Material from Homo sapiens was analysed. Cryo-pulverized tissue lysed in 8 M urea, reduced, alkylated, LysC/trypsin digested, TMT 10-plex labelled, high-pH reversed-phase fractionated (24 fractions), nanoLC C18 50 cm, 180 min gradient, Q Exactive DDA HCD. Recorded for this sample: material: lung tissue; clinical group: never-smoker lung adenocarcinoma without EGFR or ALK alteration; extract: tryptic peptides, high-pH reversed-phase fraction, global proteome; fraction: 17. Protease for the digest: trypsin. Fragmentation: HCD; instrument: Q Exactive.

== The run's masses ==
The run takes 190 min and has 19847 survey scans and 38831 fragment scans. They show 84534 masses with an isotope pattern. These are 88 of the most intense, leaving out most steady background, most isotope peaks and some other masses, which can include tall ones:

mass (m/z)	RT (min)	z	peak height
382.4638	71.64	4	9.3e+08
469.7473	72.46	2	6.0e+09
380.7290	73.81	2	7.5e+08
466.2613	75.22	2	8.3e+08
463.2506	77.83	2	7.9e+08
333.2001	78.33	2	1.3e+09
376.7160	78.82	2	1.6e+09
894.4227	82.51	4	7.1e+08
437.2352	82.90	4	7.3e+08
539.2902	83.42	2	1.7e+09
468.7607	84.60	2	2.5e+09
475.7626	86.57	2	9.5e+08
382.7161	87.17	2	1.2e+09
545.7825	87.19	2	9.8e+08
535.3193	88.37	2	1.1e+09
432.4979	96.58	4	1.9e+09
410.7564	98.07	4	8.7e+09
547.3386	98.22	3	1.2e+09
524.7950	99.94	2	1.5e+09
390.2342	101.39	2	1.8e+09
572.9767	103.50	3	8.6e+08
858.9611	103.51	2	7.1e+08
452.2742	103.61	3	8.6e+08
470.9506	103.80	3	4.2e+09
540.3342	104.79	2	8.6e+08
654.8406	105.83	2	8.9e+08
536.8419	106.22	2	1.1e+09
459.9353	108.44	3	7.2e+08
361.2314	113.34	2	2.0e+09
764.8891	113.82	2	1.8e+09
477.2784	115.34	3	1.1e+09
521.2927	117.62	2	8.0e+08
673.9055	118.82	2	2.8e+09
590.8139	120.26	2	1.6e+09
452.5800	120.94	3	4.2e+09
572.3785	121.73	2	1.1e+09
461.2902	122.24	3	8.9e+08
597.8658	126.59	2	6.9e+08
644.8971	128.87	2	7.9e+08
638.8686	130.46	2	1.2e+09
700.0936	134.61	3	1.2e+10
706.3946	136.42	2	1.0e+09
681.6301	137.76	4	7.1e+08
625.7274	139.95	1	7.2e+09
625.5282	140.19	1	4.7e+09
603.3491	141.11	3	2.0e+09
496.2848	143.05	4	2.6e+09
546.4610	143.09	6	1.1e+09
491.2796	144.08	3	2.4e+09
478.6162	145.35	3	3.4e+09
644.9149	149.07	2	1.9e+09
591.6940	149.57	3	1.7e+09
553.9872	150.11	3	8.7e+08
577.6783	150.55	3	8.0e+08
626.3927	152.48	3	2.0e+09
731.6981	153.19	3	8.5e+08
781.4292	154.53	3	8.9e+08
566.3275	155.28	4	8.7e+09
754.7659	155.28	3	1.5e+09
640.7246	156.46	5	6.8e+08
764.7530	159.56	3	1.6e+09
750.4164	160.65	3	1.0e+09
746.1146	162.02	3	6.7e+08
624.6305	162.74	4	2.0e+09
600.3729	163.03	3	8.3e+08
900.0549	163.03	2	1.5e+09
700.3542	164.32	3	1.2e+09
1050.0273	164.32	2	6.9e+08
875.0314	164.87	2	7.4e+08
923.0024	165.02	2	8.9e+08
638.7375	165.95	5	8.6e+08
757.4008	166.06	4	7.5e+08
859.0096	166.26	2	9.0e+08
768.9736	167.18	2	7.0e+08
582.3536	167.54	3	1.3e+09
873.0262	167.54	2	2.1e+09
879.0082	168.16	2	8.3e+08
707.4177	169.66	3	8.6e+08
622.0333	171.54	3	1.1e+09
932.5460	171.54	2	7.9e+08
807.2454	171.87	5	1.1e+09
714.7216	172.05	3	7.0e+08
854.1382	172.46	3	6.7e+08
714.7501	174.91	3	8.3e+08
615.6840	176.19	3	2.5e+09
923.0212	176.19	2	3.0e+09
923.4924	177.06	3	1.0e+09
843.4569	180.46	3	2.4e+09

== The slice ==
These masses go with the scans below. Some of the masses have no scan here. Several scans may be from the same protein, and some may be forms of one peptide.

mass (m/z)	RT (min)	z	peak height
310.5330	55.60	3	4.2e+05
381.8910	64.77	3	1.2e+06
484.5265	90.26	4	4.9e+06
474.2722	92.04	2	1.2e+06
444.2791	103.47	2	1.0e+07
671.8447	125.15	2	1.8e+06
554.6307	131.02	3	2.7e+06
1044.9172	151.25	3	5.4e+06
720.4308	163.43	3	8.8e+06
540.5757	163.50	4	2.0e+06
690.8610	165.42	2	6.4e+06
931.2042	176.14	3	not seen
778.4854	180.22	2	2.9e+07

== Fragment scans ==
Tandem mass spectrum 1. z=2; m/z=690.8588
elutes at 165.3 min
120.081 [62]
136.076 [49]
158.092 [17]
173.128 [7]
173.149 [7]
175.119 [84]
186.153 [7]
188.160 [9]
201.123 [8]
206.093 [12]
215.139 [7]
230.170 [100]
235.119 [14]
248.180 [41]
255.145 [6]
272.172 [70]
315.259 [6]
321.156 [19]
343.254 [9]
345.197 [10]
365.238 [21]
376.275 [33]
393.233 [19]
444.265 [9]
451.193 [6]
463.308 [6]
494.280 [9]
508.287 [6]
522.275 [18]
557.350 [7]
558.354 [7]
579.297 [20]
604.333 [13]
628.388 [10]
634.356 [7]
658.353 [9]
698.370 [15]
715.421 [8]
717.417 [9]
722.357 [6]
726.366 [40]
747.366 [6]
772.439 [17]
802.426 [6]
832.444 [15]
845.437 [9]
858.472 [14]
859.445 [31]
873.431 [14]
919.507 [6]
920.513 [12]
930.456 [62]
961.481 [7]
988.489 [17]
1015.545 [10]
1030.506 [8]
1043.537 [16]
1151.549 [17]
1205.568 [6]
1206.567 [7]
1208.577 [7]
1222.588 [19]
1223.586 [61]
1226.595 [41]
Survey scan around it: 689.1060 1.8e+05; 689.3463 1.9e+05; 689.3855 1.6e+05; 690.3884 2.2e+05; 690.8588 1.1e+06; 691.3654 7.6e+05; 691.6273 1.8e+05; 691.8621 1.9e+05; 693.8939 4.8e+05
Fragment matches:
| m/z | ion |
|---|---|
| 175.119 | y1 +R |
| 508.287 | y4 +GLY |
| 802.426 | y6 +FF |
| 859.445 | y7 +G |
| 988.489 | y8 +E |
| 393.233 | b1 +[+229.1629]-Y |
| 522.275 | b2 +E |
| 579.297 | b3 +G |
| 726.366 | b4 +F |
| 873.431 | b5 +F |
| 930.456 | b6 +G |
| 1043.537 | b7 +L |
| 158.092 | y1-NH3 |
| 321.156 | y2-NH3 |
| 365.238 | a1 |
| 494.280 | a2 |
| 698.370 | a4 |
| 845.437 | a5 |
| 1015.545 | a7 |
| 120.081 | imm. F |
| 136.076 | imm. Y |
| 230.170 | intact tag |
Putative peptide: [+229.1629]-YEGFFGLYR
Assignment confidence: 0.99
Source protein: Electrogenic aspartate/glutamate antiporter SLC25A13, mitochondrial (SLC25A13, Q9UJS0) (or a close relative)

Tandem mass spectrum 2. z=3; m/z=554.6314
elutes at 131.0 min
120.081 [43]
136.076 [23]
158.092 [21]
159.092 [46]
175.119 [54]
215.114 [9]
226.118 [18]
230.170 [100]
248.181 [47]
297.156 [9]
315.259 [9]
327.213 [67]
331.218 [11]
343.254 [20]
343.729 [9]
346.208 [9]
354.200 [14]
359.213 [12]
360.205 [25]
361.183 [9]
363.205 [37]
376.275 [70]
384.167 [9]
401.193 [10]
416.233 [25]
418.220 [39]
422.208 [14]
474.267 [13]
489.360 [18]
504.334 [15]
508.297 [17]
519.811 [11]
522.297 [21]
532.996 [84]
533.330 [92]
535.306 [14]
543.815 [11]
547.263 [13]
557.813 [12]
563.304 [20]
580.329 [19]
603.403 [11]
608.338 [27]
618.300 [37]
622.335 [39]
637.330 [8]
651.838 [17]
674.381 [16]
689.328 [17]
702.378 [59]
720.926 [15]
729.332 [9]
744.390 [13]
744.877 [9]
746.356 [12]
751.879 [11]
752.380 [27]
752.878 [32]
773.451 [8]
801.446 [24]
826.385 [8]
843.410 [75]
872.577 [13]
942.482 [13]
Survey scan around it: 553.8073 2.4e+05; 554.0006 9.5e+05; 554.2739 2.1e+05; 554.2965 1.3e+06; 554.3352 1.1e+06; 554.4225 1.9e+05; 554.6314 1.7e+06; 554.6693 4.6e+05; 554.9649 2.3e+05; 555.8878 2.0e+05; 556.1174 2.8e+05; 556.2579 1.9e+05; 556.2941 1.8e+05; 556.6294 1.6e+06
Fragment matches:
| m/z | ion |
|---|---|
| 175.119 | y1 +R |
| 418.220 | y3 +WG |
| 547.263 | y4 +E |
| 618.300 | y5 +A |
| 746.356 | y6 +Q |
| 843.410 | y7 +P |
| 422.208 | y7++ |
| 942.482 | y8 +V |
| 651.838 | y11++ +GFR |
| 359.213 | b1 +[+229.1629]-E |
| 416.233 | b2 +G |
| 563.304 | b3 +F |
| 360.205 | b4++ +R |
| 522.297 | b7++ +VPQ |
| 557.813 | b8++ +A |
| 622.335 | b9++ +E |
| 158.092 | y1-NH3 |
| 215.114 | y2-NH3 |
| 401.193 | y3-NH3 |
| 729.332 | y6-NH3 |
| 826.385 | y7-NH3 |
| 702.378 | b4-NH3 |
| 801.446 | b5-NH3 |
| 331.218 | a1 |
| 535.306 | a3 |
| 226.118 | internal PQ |
| 297.156 | internal PQA |
| 120.081 | imm. F |
| 159.092 | imm. W |
| 230.170 | intact tag |
Putative peptide: [+229.1629]-EGFRVPQAEWGR via the M+1 peak
Assignment confidence: 0.99
Source protein: Cytosolic endo-beta-N-acetylglucosaminidase (ENGASE, Q8NFI3)

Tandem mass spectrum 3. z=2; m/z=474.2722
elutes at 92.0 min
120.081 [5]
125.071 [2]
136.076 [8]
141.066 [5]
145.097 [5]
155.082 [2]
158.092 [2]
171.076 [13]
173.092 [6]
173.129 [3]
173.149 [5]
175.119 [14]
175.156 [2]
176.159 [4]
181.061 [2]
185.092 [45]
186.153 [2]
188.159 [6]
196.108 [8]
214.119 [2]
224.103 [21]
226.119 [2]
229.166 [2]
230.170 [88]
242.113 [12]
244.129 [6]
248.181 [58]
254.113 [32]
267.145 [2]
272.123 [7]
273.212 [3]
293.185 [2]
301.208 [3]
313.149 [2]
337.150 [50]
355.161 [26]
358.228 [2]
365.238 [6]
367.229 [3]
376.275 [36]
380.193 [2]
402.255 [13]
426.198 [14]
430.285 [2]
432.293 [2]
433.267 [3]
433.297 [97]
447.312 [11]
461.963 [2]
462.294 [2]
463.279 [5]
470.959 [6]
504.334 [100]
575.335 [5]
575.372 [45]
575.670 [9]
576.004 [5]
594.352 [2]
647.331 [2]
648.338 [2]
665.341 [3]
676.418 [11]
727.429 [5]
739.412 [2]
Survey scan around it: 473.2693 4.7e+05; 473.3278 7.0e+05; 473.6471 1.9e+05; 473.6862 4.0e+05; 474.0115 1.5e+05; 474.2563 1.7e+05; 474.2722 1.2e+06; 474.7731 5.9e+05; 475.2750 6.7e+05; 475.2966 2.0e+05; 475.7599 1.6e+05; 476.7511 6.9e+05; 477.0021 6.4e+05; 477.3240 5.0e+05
Fragment matches:
| m/z | ion |
|---|---|
| 376.275 | y1 +K[+229.1629] |
| 433.297 | y2 +G |
| 504.334 | y3 +A |
| 575.372 | y4 +A |
| 676.418 | y5 +T |
| 185.092 | b2 +[+42.0106]-AA |
| 272.123 | b3 +S |
| 254.113 | b3-H2O |
| 355.161 | b4-H2O |
| 426.198 | b5-H2O |
| 244.129 | a3 |
| 145.097 | internal TA-CO |
| 155.082 | internal TA-H2O |
| 173.092 | internal TA |
| 230.170 | intact tag |
Putative peptide: [+42.0106]-AASTAAGK[+229.1629]
Assignment confidence: 0.99
Source protein: Crooked neck-like protein 1 (CRNKL1, Q9BZJ0)

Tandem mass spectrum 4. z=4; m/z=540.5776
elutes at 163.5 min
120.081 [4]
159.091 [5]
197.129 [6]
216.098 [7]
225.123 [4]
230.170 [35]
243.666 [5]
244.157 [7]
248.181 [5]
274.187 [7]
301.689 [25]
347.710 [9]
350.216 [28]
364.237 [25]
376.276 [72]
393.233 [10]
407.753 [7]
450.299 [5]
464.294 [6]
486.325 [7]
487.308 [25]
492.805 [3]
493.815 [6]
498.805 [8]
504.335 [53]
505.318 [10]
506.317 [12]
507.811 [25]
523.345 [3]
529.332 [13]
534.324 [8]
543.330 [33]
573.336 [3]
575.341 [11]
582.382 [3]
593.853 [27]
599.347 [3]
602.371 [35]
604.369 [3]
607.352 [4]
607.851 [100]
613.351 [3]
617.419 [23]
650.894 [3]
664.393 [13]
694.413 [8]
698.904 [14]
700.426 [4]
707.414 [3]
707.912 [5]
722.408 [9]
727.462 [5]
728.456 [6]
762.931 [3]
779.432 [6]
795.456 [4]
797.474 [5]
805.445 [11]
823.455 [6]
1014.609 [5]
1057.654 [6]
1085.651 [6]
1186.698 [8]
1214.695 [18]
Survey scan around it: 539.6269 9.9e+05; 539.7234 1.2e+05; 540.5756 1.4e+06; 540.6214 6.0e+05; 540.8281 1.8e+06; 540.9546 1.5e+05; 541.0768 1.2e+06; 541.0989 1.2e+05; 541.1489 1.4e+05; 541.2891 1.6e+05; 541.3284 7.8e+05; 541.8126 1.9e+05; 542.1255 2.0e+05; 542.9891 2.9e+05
Fragment matches:
| m/z | ion |
|---|---|
| 376.276 | y1 +K[+229.1629] |
| 504.335 | y2 +Q |
| 617.419 | y3 +L |
| 573.336 | y8++ |
| 727.462 | b4 |
| 364.237 | b4++ |
| 407.753 | b5++ +S |
| 464.294 | b6++ +L |
| 1014.609 | b7 +S |
| 507.811 | b7++ |
| 1085.651 | b8 +A |
| 543.330 | b8++ |
| 1214.695 | b9 +Q[+0.9840] |
| 607.851 | b9++ |
| 664.393 | b10++ +L |
| 707.912 | b11++ +S |
| 486.325 | y2-H2O |
| 487.308 | y2-NH3 |
| 244.157 | y2-NH3++ |
| 728.456 | y4-NH3 |
| 797.474 | b5-NH3 |
| 498.805 | b7-H2O++ |
| 534.324 | b8-H2O++ |
| 698.904 | b11-H2O++ |
| 762.931 | b12-H2O++ |
| 1057.654 | a8 |
| 1186.698 | a9 |
| 216.098 | internal SQ |
| 230.170 | intact tag |
Putative peptide: [+229.1629]-IRIDSLSAQ[+0.9840]LSQLQK[+229.1629]
Assignment confidence: 0.99
Source protein: Prelamin-A/C (LMNA, P02545)

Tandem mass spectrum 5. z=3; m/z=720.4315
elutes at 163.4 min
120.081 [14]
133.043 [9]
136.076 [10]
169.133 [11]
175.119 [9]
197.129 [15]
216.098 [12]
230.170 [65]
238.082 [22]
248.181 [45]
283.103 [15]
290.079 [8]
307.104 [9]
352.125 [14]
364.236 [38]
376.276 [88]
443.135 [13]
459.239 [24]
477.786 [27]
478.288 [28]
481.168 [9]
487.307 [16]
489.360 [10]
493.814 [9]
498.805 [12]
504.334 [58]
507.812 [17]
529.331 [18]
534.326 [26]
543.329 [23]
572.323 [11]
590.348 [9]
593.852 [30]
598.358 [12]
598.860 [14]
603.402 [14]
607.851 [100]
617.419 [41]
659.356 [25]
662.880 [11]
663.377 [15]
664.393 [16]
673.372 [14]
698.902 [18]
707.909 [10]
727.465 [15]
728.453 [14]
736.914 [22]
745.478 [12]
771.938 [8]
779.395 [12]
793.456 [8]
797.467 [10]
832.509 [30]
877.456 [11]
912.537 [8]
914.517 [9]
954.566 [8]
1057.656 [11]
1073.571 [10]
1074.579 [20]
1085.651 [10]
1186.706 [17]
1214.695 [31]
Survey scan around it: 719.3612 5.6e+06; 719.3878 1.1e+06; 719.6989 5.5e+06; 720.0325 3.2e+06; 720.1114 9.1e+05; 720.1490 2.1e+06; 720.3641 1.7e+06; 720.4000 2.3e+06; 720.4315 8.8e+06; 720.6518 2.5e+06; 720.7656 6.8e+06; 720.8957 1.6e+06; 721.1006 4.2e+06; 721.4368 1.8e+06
The same neutral mass as scan 4, at another charge and at about the same time. The peaks in common include scan 4's b8++, b9, b9++, b10++, b11++, y1, y2 and y3.
Fragment matches:
| m/z | ion |
|---|---|
| 376.276 | y1 +K[+229.1629] |
| 504.334 | y2 +Q |
| 617.419 | y3 +L |
| 745.478 | y4 +Q |
| 832.509 | y5 +S |
| 727.465 | b4 |
| 364.236 | b4++ |
| 507.812 | b7++ +SLS |
| 1085.651 | b8 +A |
| 543.329 | b8++ |
| 1214.695 | b9 +Q[+0.9840] |
| 607.851 | b9++ |
| 664.393 | b10++ +L |
| 707.909 | b11++ +S |
| 771.938 | b12++ +Q |
| 487.307 | y2-NH3 |
| 728.453 | y4-NH3 |
| 797.467 | b5-NH3 |
| 498.805 | b7-H2O++ |
| 534.326 | b8-H2O++ |
| 698.902 | b11-H2O++ |
| 1057.656 | a8 |
| 1186.706 | a9 |
| 216.098 | internal SQ |
| 230.170 | intact tag |
Putative peptide: [+229.1629]-IRIDSLSAQ[+0.9840]LSQLQK[+229.1629]
Assignment confidence: 0.99
Source protein: Prelamin-A/C (LMNA, P02545)

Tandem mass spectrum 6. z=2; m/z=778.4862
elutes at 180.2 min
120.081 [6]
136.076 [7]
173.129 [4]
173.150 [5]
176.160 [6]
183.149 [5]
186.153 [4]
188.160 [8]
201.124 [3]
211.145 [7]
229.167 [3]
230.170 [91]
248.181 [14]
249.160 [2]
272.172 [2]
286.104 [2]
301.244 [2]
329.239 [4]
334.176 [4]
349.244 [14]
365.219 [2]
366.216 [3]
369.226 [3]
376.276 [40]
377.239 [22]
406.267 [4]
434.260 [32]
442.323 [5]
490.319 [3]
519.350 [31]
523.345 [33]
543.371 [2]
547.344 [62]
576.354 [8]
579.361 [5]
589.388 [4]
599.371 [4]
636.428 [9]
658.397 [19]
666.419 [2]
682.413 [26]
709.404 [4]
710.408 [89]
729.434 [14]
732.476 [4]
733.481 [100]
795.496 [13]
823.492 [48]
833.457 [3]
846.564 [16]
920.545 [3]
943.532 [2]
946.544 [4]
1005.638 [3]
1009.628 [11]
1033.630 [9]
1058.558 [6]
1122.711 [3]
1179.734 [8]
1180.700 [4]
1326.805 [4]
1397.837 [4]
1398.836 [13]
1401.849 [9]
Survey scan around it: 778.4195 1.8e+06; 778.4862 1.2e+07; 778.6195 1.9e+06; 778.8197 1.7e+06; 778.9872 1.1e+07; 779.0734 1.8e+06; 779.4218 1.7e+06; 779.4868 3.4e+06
Fragment matches:
| m/z | ion |
|---|---|
| 376.276 | y1 +K[+229.1629] |
| 523.345 | y2 +F |
| 636.428 | y3 +L |
| 733.481 | y4 +P |
| 846.564 | y5 +L |
| 1009.628 | y6 +Y |
| 1122.711 | y7 +L |
| 1179.734 | y8 +G |
| 377.239 | b1 +[+229.1629]-F |
| 434.260 | b2 +G |
| 547.344 | b3 +L |
| 710.408 | b4 +Y |
| 823.492 | b5 +L |
| 920.545 | b6 +P |
| 1033.630 | b7 +L |
| 1180.700 | b8 +F |
| 349.244 | a1 |
| 406.267 | a2 |
| 519.350 | a3 |
| 682.413 | a4 |
| 795.496 | a5 |
| 1005.638 | a7 |
| 183.149 | internal LP-CO |
| 211.145 | internal LP |
| 334.176 | internal GLY |
| 120.081 | imm. F |
| 136.076 | imm. Y |
| 230.170 | intact tag |
Putative peptide: [+229.1629]-FGLYLPLFK[+229.1629]
Assignment confidence: 0.99
Source protein: Electrogenic aspartate/glutamate antiporter SLC25A13, mitochondrial (SLC25A13, Q9UJS0)

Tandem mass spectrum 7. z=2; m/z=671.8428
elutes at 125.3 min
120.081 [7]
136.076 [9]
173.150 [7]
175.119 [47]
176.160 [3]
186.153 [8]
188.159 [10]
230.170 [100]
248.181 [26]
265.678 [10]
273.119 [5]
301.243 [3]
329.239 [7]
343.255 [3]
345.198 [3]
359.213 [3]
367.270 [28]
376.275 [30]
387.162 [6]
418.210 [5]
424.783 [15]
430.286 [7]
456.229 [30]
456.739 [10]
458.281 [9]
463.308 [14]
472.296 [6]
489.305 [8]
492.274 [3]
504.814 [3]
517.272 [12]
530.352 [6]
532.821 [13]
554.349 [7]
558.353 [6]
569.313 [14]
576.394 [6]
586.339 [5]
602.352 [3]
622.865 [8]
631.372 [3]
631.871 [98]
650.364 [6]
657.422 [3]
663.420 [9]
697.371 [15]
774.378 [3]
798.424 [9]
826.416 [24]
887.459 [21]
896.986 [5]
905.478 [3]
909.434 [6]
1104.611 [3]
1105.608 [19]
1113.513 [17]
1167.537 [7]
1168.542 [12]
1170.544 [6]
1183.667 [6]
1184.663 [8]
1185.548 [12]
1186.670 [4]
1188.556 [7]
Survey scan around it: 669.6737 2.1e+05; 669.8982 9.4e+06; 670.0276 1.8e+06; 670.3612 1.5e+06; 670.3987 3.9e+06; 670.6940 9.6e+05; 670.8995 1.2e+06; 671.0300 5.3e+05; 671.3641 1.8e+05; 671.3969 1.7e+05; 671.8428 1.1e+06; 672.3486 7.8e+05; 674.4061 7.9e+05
Fragment matches:
| m/z | ion |
|---|---|
| 175.119 | y1 +R |
| 517.272 | y4 +LND |
| 774.378 | y6 +QE |
| 887.459 | y7 +L |
| 359.213 | b1 +[+229.1629]-E |
| 456.229 | b2 +D[-18.0106] |
| 569.313 | b3 +L |
| 697.371 | b4 +Q |
| 826.416 | b5 +E |
| 273.119 | y2-NH3 |
| 387.162 | y3-NH3 |
| 798.424 | a5 |
| 230.170 | intact tag |
Putative peptide: [+229.1629]-ED[-18.0106]LQELNDR
Assignment confidence: 0.85
Source protein: Prelamin-A/C (LMNA, P02545)

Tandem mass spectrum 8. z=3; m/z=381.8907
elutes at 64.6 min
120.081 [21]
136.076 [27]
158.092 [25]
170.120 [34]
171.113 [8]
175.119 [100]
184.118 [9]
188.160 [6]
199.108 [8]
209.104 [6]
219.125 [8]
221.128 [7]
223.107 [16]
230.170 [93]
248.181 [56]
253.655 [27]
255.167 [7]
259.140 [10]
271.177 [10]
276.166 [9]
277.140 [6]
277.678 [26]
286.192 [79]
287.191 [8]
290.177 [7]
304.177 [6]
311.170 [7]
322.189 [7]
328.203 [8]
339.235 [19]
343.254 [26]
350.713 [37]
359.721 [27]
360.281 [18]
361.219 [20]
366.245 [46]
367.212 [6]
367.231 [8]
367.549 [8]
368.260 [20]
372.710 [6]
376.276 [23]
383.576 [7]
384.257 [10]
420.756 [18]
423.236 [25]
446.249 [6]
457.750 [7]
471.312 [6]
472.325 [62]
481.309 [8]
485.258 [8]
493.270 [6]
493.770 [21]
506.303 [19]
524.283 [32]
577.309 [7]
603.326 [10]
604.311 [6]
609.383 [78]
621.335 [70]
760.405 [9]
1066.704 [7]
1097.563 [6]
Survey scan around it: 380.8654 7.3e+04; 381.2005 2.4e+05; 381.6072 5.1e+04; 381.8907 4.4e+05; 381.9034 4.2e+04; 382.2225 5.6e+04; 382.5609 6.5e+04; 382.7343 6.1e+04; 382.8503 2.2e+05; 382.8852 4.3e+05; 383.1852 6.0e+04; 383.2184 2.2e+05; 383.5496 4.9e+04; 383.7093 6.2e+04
Fragment matches:
| m/z | ion |
|---|---|
| 175.119 | y1 +R |
| 276.166 | y2 +T |
| 423.236 | y3 +F |
| 524.283 | y4 +T |
| 621.335 | y5 +P |
| 311.170 | y5++ |
| 367.231 | b1 +[+229.1629]-H |
| 184.118 | b1++ |
| 361.219 | b4++ +RPT |
| 158.092 | y1-NH3 |
| 259.140 | y2-NH3 |
| 603.326 | y5-H2O |
| 604.311 | y5-NH3 |
| 760.405 | y6-NH3 |
| 506.303 | b2-NH3 |
| 253.655 | b2-NH3++ |
| 339.235 | a1 |
| 120.081 | imm. F |
| 230.170 | intact tag |
Putative peptide: [+229.1629]-HRPTFTR
Assignment confidence: 0.99
Source protein: Isoform 2 of Cordon-bleu protein-like 1 (COBLL1, Q53SF7-2) (or a close relative)

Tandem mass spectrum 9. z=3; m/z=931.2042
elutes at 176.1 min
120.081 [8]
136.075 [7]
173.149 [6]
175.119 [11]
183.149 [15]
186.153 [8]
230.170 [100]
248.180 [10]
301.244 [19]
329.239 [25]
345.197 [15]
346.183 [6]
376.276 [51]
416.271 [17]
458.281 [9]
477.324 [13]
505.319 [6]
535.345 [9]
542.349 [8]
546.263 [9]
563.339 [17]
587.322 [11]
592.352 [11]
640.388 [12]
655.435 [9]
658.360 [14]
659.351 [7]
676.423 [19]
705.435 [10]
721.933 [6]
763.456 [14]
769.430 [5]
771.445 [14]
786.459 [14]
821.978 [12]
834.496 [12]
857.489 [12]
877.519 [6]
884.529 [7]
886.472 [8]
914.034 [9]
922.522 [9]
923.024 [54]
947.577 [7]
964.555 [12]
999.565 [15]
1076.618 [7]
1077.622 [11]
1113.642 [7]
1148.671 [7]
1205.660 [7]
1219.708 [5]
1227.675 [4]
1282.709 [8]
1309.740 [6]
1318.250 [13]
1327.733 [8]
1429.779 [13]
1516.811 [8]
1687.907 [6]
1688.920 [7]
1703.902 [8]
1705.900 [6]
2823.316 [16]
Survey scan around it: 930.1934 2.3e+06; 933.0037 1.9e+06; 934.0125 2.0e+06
Fragment matches:
| m/z | ion |
|---|---|
| 376.276 | y1 +K[+229.1629] |
| 505.319 | y2 +E |
| 592.352 | y3 +S |
| 705.435 | y4 +L |
| 877.519 | y6 +TA |
| 964.555 | y7 +S |
| 1148.671 | y9 +AL |
| 1219.708 | y10 +A |
| 345.197 | b1 +[+229.1629]-D |
| 458.281 | b2 +L |
| 587.322 | b3 +E |
| 658.360 | b4 +A |
| 771.445 | b5 +L |
| 884.529 | b6 +L |
| 721.933 | b9++ +NSK[+229.1629] |
| 786.459 | b10++ +E |
| 821.978 | b11++ +A |
| 857.489 | b12++ +A |
| 914.034 | b13++ +L |
| 999.565 | b15-NH3++ |
| 230.170 | intact tag |
Putative peptide: [+229.1629]-DLEALLNSK[+229.1629]EAALSTALSEK[+229.1629] via the M+1 peak
Assignment confidence: 0.99
Source protein: Prelamin-A/C (LMNA, P02545)

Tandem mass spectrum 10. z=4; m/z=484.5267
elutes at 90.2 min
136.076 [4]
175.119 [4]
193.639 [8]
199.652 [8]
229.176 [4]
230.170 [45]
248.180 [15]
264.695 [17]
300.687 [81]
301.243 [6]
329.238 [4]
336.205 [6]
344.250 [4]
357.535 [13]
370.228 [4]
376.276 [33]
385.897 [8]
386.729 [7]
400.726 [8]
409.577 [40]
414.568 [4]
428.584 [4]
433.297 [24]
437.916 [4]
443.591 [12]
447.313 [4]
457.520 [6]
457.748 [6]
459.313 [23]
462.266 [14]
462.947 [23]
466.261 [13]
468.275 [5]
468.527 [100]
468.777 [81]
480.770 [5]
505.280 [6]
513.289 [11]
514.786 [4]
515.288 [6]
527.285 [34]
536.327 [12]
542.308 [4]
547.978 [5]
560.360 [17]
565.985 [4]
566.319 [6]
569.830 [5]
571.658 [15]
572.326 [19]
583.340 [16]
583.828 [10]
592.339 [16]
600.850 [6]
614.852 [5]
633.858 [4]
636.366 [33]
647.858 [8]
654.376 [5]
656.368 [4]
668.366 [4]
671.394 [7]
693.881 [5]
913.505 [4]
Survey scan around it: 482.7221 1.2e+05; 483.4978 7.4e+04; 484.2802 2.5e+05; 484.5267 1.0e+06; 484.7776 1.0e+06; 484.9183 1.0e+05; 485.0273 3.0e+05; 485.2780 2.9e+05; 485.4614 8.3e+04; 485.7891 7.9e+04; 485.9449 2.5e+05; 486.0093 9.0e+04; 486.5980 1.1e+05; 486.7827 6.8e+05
Fragment matches:
| m/z | ion |
|---|---|
| 376.276 | y1 +K[+229.1629] |
| 668.366 | y9++ |
| 193.639 | b1++ +[+229.1629]-R |
| 300.687 | b3++ +VD |
| 336.205 | b4++ +A |
| 400.726 | b5++ +E |
| 457.748 | b6++ +N |
| 357.535 | b7+++ +R |
| 592.339 | b8++ +L |
| 656.368 | b9++ +Q |
| 437.916 | b9+++ |
| 459.313 | y2-CH4SO |
| 560.360 | y3-CH4SO |
| 636.366 | y9-CH4SO++ |
| 583.340 | b3-NH3 |
| 654.376 | b4-NH3 |
| 527.285 | b7-NH3++ |
| 583.828 | b8-NH3++ |
| 647.858 | b9-NH3++ |
| 468.527 | prec-CH4SO++++ |
| 230.170 | intact tag |
| 468.777 | prec-CH4SO++++ iso1 |
Putative peptide: [+229.1629]-RVDAENRLQTM[+15.9949]K[+229.1629]
Assignment confidence: 0.99
Source protein: Prelamin-A/C (LMNA, P02545)

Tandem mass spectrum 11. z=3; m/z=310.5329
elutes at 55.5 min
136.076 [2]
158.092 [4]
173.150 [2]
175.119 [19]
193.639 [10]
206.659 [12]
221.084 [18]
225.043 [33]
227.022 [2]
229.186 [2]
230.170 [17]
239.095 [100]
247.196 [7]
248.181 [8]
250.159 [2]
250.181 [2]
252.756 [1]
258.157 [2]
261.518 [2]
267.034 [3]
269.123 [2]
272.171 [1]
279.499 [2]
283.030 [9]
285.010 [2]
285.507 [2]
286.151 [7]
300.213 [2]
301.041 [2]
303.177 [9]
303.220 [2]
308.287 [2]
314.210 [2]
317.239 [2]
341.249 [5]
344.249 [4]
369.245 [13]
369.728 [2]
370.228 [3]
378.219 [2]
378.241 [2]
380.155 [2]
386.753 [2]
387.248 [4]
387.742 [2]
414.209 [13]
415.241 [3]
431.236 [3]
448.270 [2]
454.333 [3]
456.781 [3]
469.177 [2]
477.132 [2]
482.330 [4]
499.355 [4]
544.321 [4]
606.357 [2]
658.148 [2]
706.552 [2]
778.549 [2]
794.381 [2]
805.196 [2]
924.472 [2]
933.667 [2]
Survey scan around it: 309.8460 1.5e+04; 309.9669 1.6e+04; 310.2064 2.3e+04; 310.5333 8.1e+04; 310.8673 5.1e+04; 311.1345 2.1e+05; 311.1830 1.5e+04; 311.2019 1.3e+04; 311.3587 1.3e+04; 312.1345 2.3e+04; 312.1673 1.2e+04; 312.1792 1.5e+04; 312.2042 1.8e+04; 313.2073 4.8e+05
Fragment matches:
| m/z | ion |
|---|---|
| 175.119 | y1 +R |
| 303.177 | y3 +GA |
| 431.236 | y5 +GA |
| 544.321 | y6 +L |
| 193.639 | b1++ +[+229.1629]-R |
| 499.355 | b2 +L |
| 250.181 | b2++ |
| 314.210 | b4++ +GA |
| 378.241 | b6++ +GA |
| 158.092 | y1-NH3 |
| 286.151 | y3-NH3 |
| 414.209 | y5-NH3 |
| 482.330 | b2-NH3 |
| 369.728 | b6-NH3++ |
| 230.170 | intact tag |
Putative peptide: [+229.1629]-RLGAGAR
Assignment confidence: 0.80
Source protein: Isoform 2 of Cordon-bleu protein-like 1 (COBLL1, Q53SF7-2), if the peptide is right

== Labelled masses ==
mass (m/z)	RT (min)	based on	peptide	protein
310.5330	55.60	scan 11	[+229.1629]-RLGAGAR (uncertain)	COBLL1, if the peptide is right
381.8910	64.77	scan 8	[+229.1629]-HRPTFTR	COBLL1 (or a close relative)
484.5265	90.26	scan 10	[+229.1629]-RVDAENRLQTM[+15.9949]K[+229.1629]	LMNA
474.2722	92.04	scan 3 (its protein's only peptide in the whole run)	[+42.0106]-AASTAAGK[+229.1629]	CRNKL1 (rests on one peptide)
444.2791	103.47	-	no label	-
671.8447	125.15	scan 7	[+229.1629]-ED[-18.0106]LQELNDR	LMNA
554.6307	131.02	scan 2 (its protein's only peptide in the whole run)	[+229.1629]-EGFRVPQAEWGR via the M+1 peak	ENGASE (rests on one peptide)
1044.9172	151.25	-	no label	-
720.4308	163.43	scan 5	[+229.1629]-IRIDSLSAQ[+0.9840]LSQLQK[+229.1629]	LMNA
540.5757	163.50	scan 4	[+229.1629]-IRIDSLSAQ[+0.9840]LSQLQK[+229.1629]	LMNA
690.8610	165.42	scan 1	[+229.1629]-YEGFFGLYR	SLC25A13 (or a close relative)
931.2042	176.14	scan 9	[+229.1629]-DLEALLNSK[+229.1629]EAALSTALSEK[+229.1629] via the M+1 peak	LMNA
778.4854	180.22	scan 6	[+229.1629]-FGLYLPLFK[+229.1629]	SLC25A13

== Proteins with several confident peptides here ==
- Scans 1 and 6: 2 peptides of Electrogenic aspartate/glutamate antiporter SLC25A13, mitochondrial (SLC25A13, Q9UJS0). These scans cover residues 384-392 and 654-662 of its 675 residues. 1 of the peptides could also come from a close relative.
- Scans 4, 5, 7, 9 and 10: 4 peptides of Prelamin-A/C (LMNA, P02545). These scans cover residues 33-41, 136-155, 190-201 and 297-311 of its 664 residues.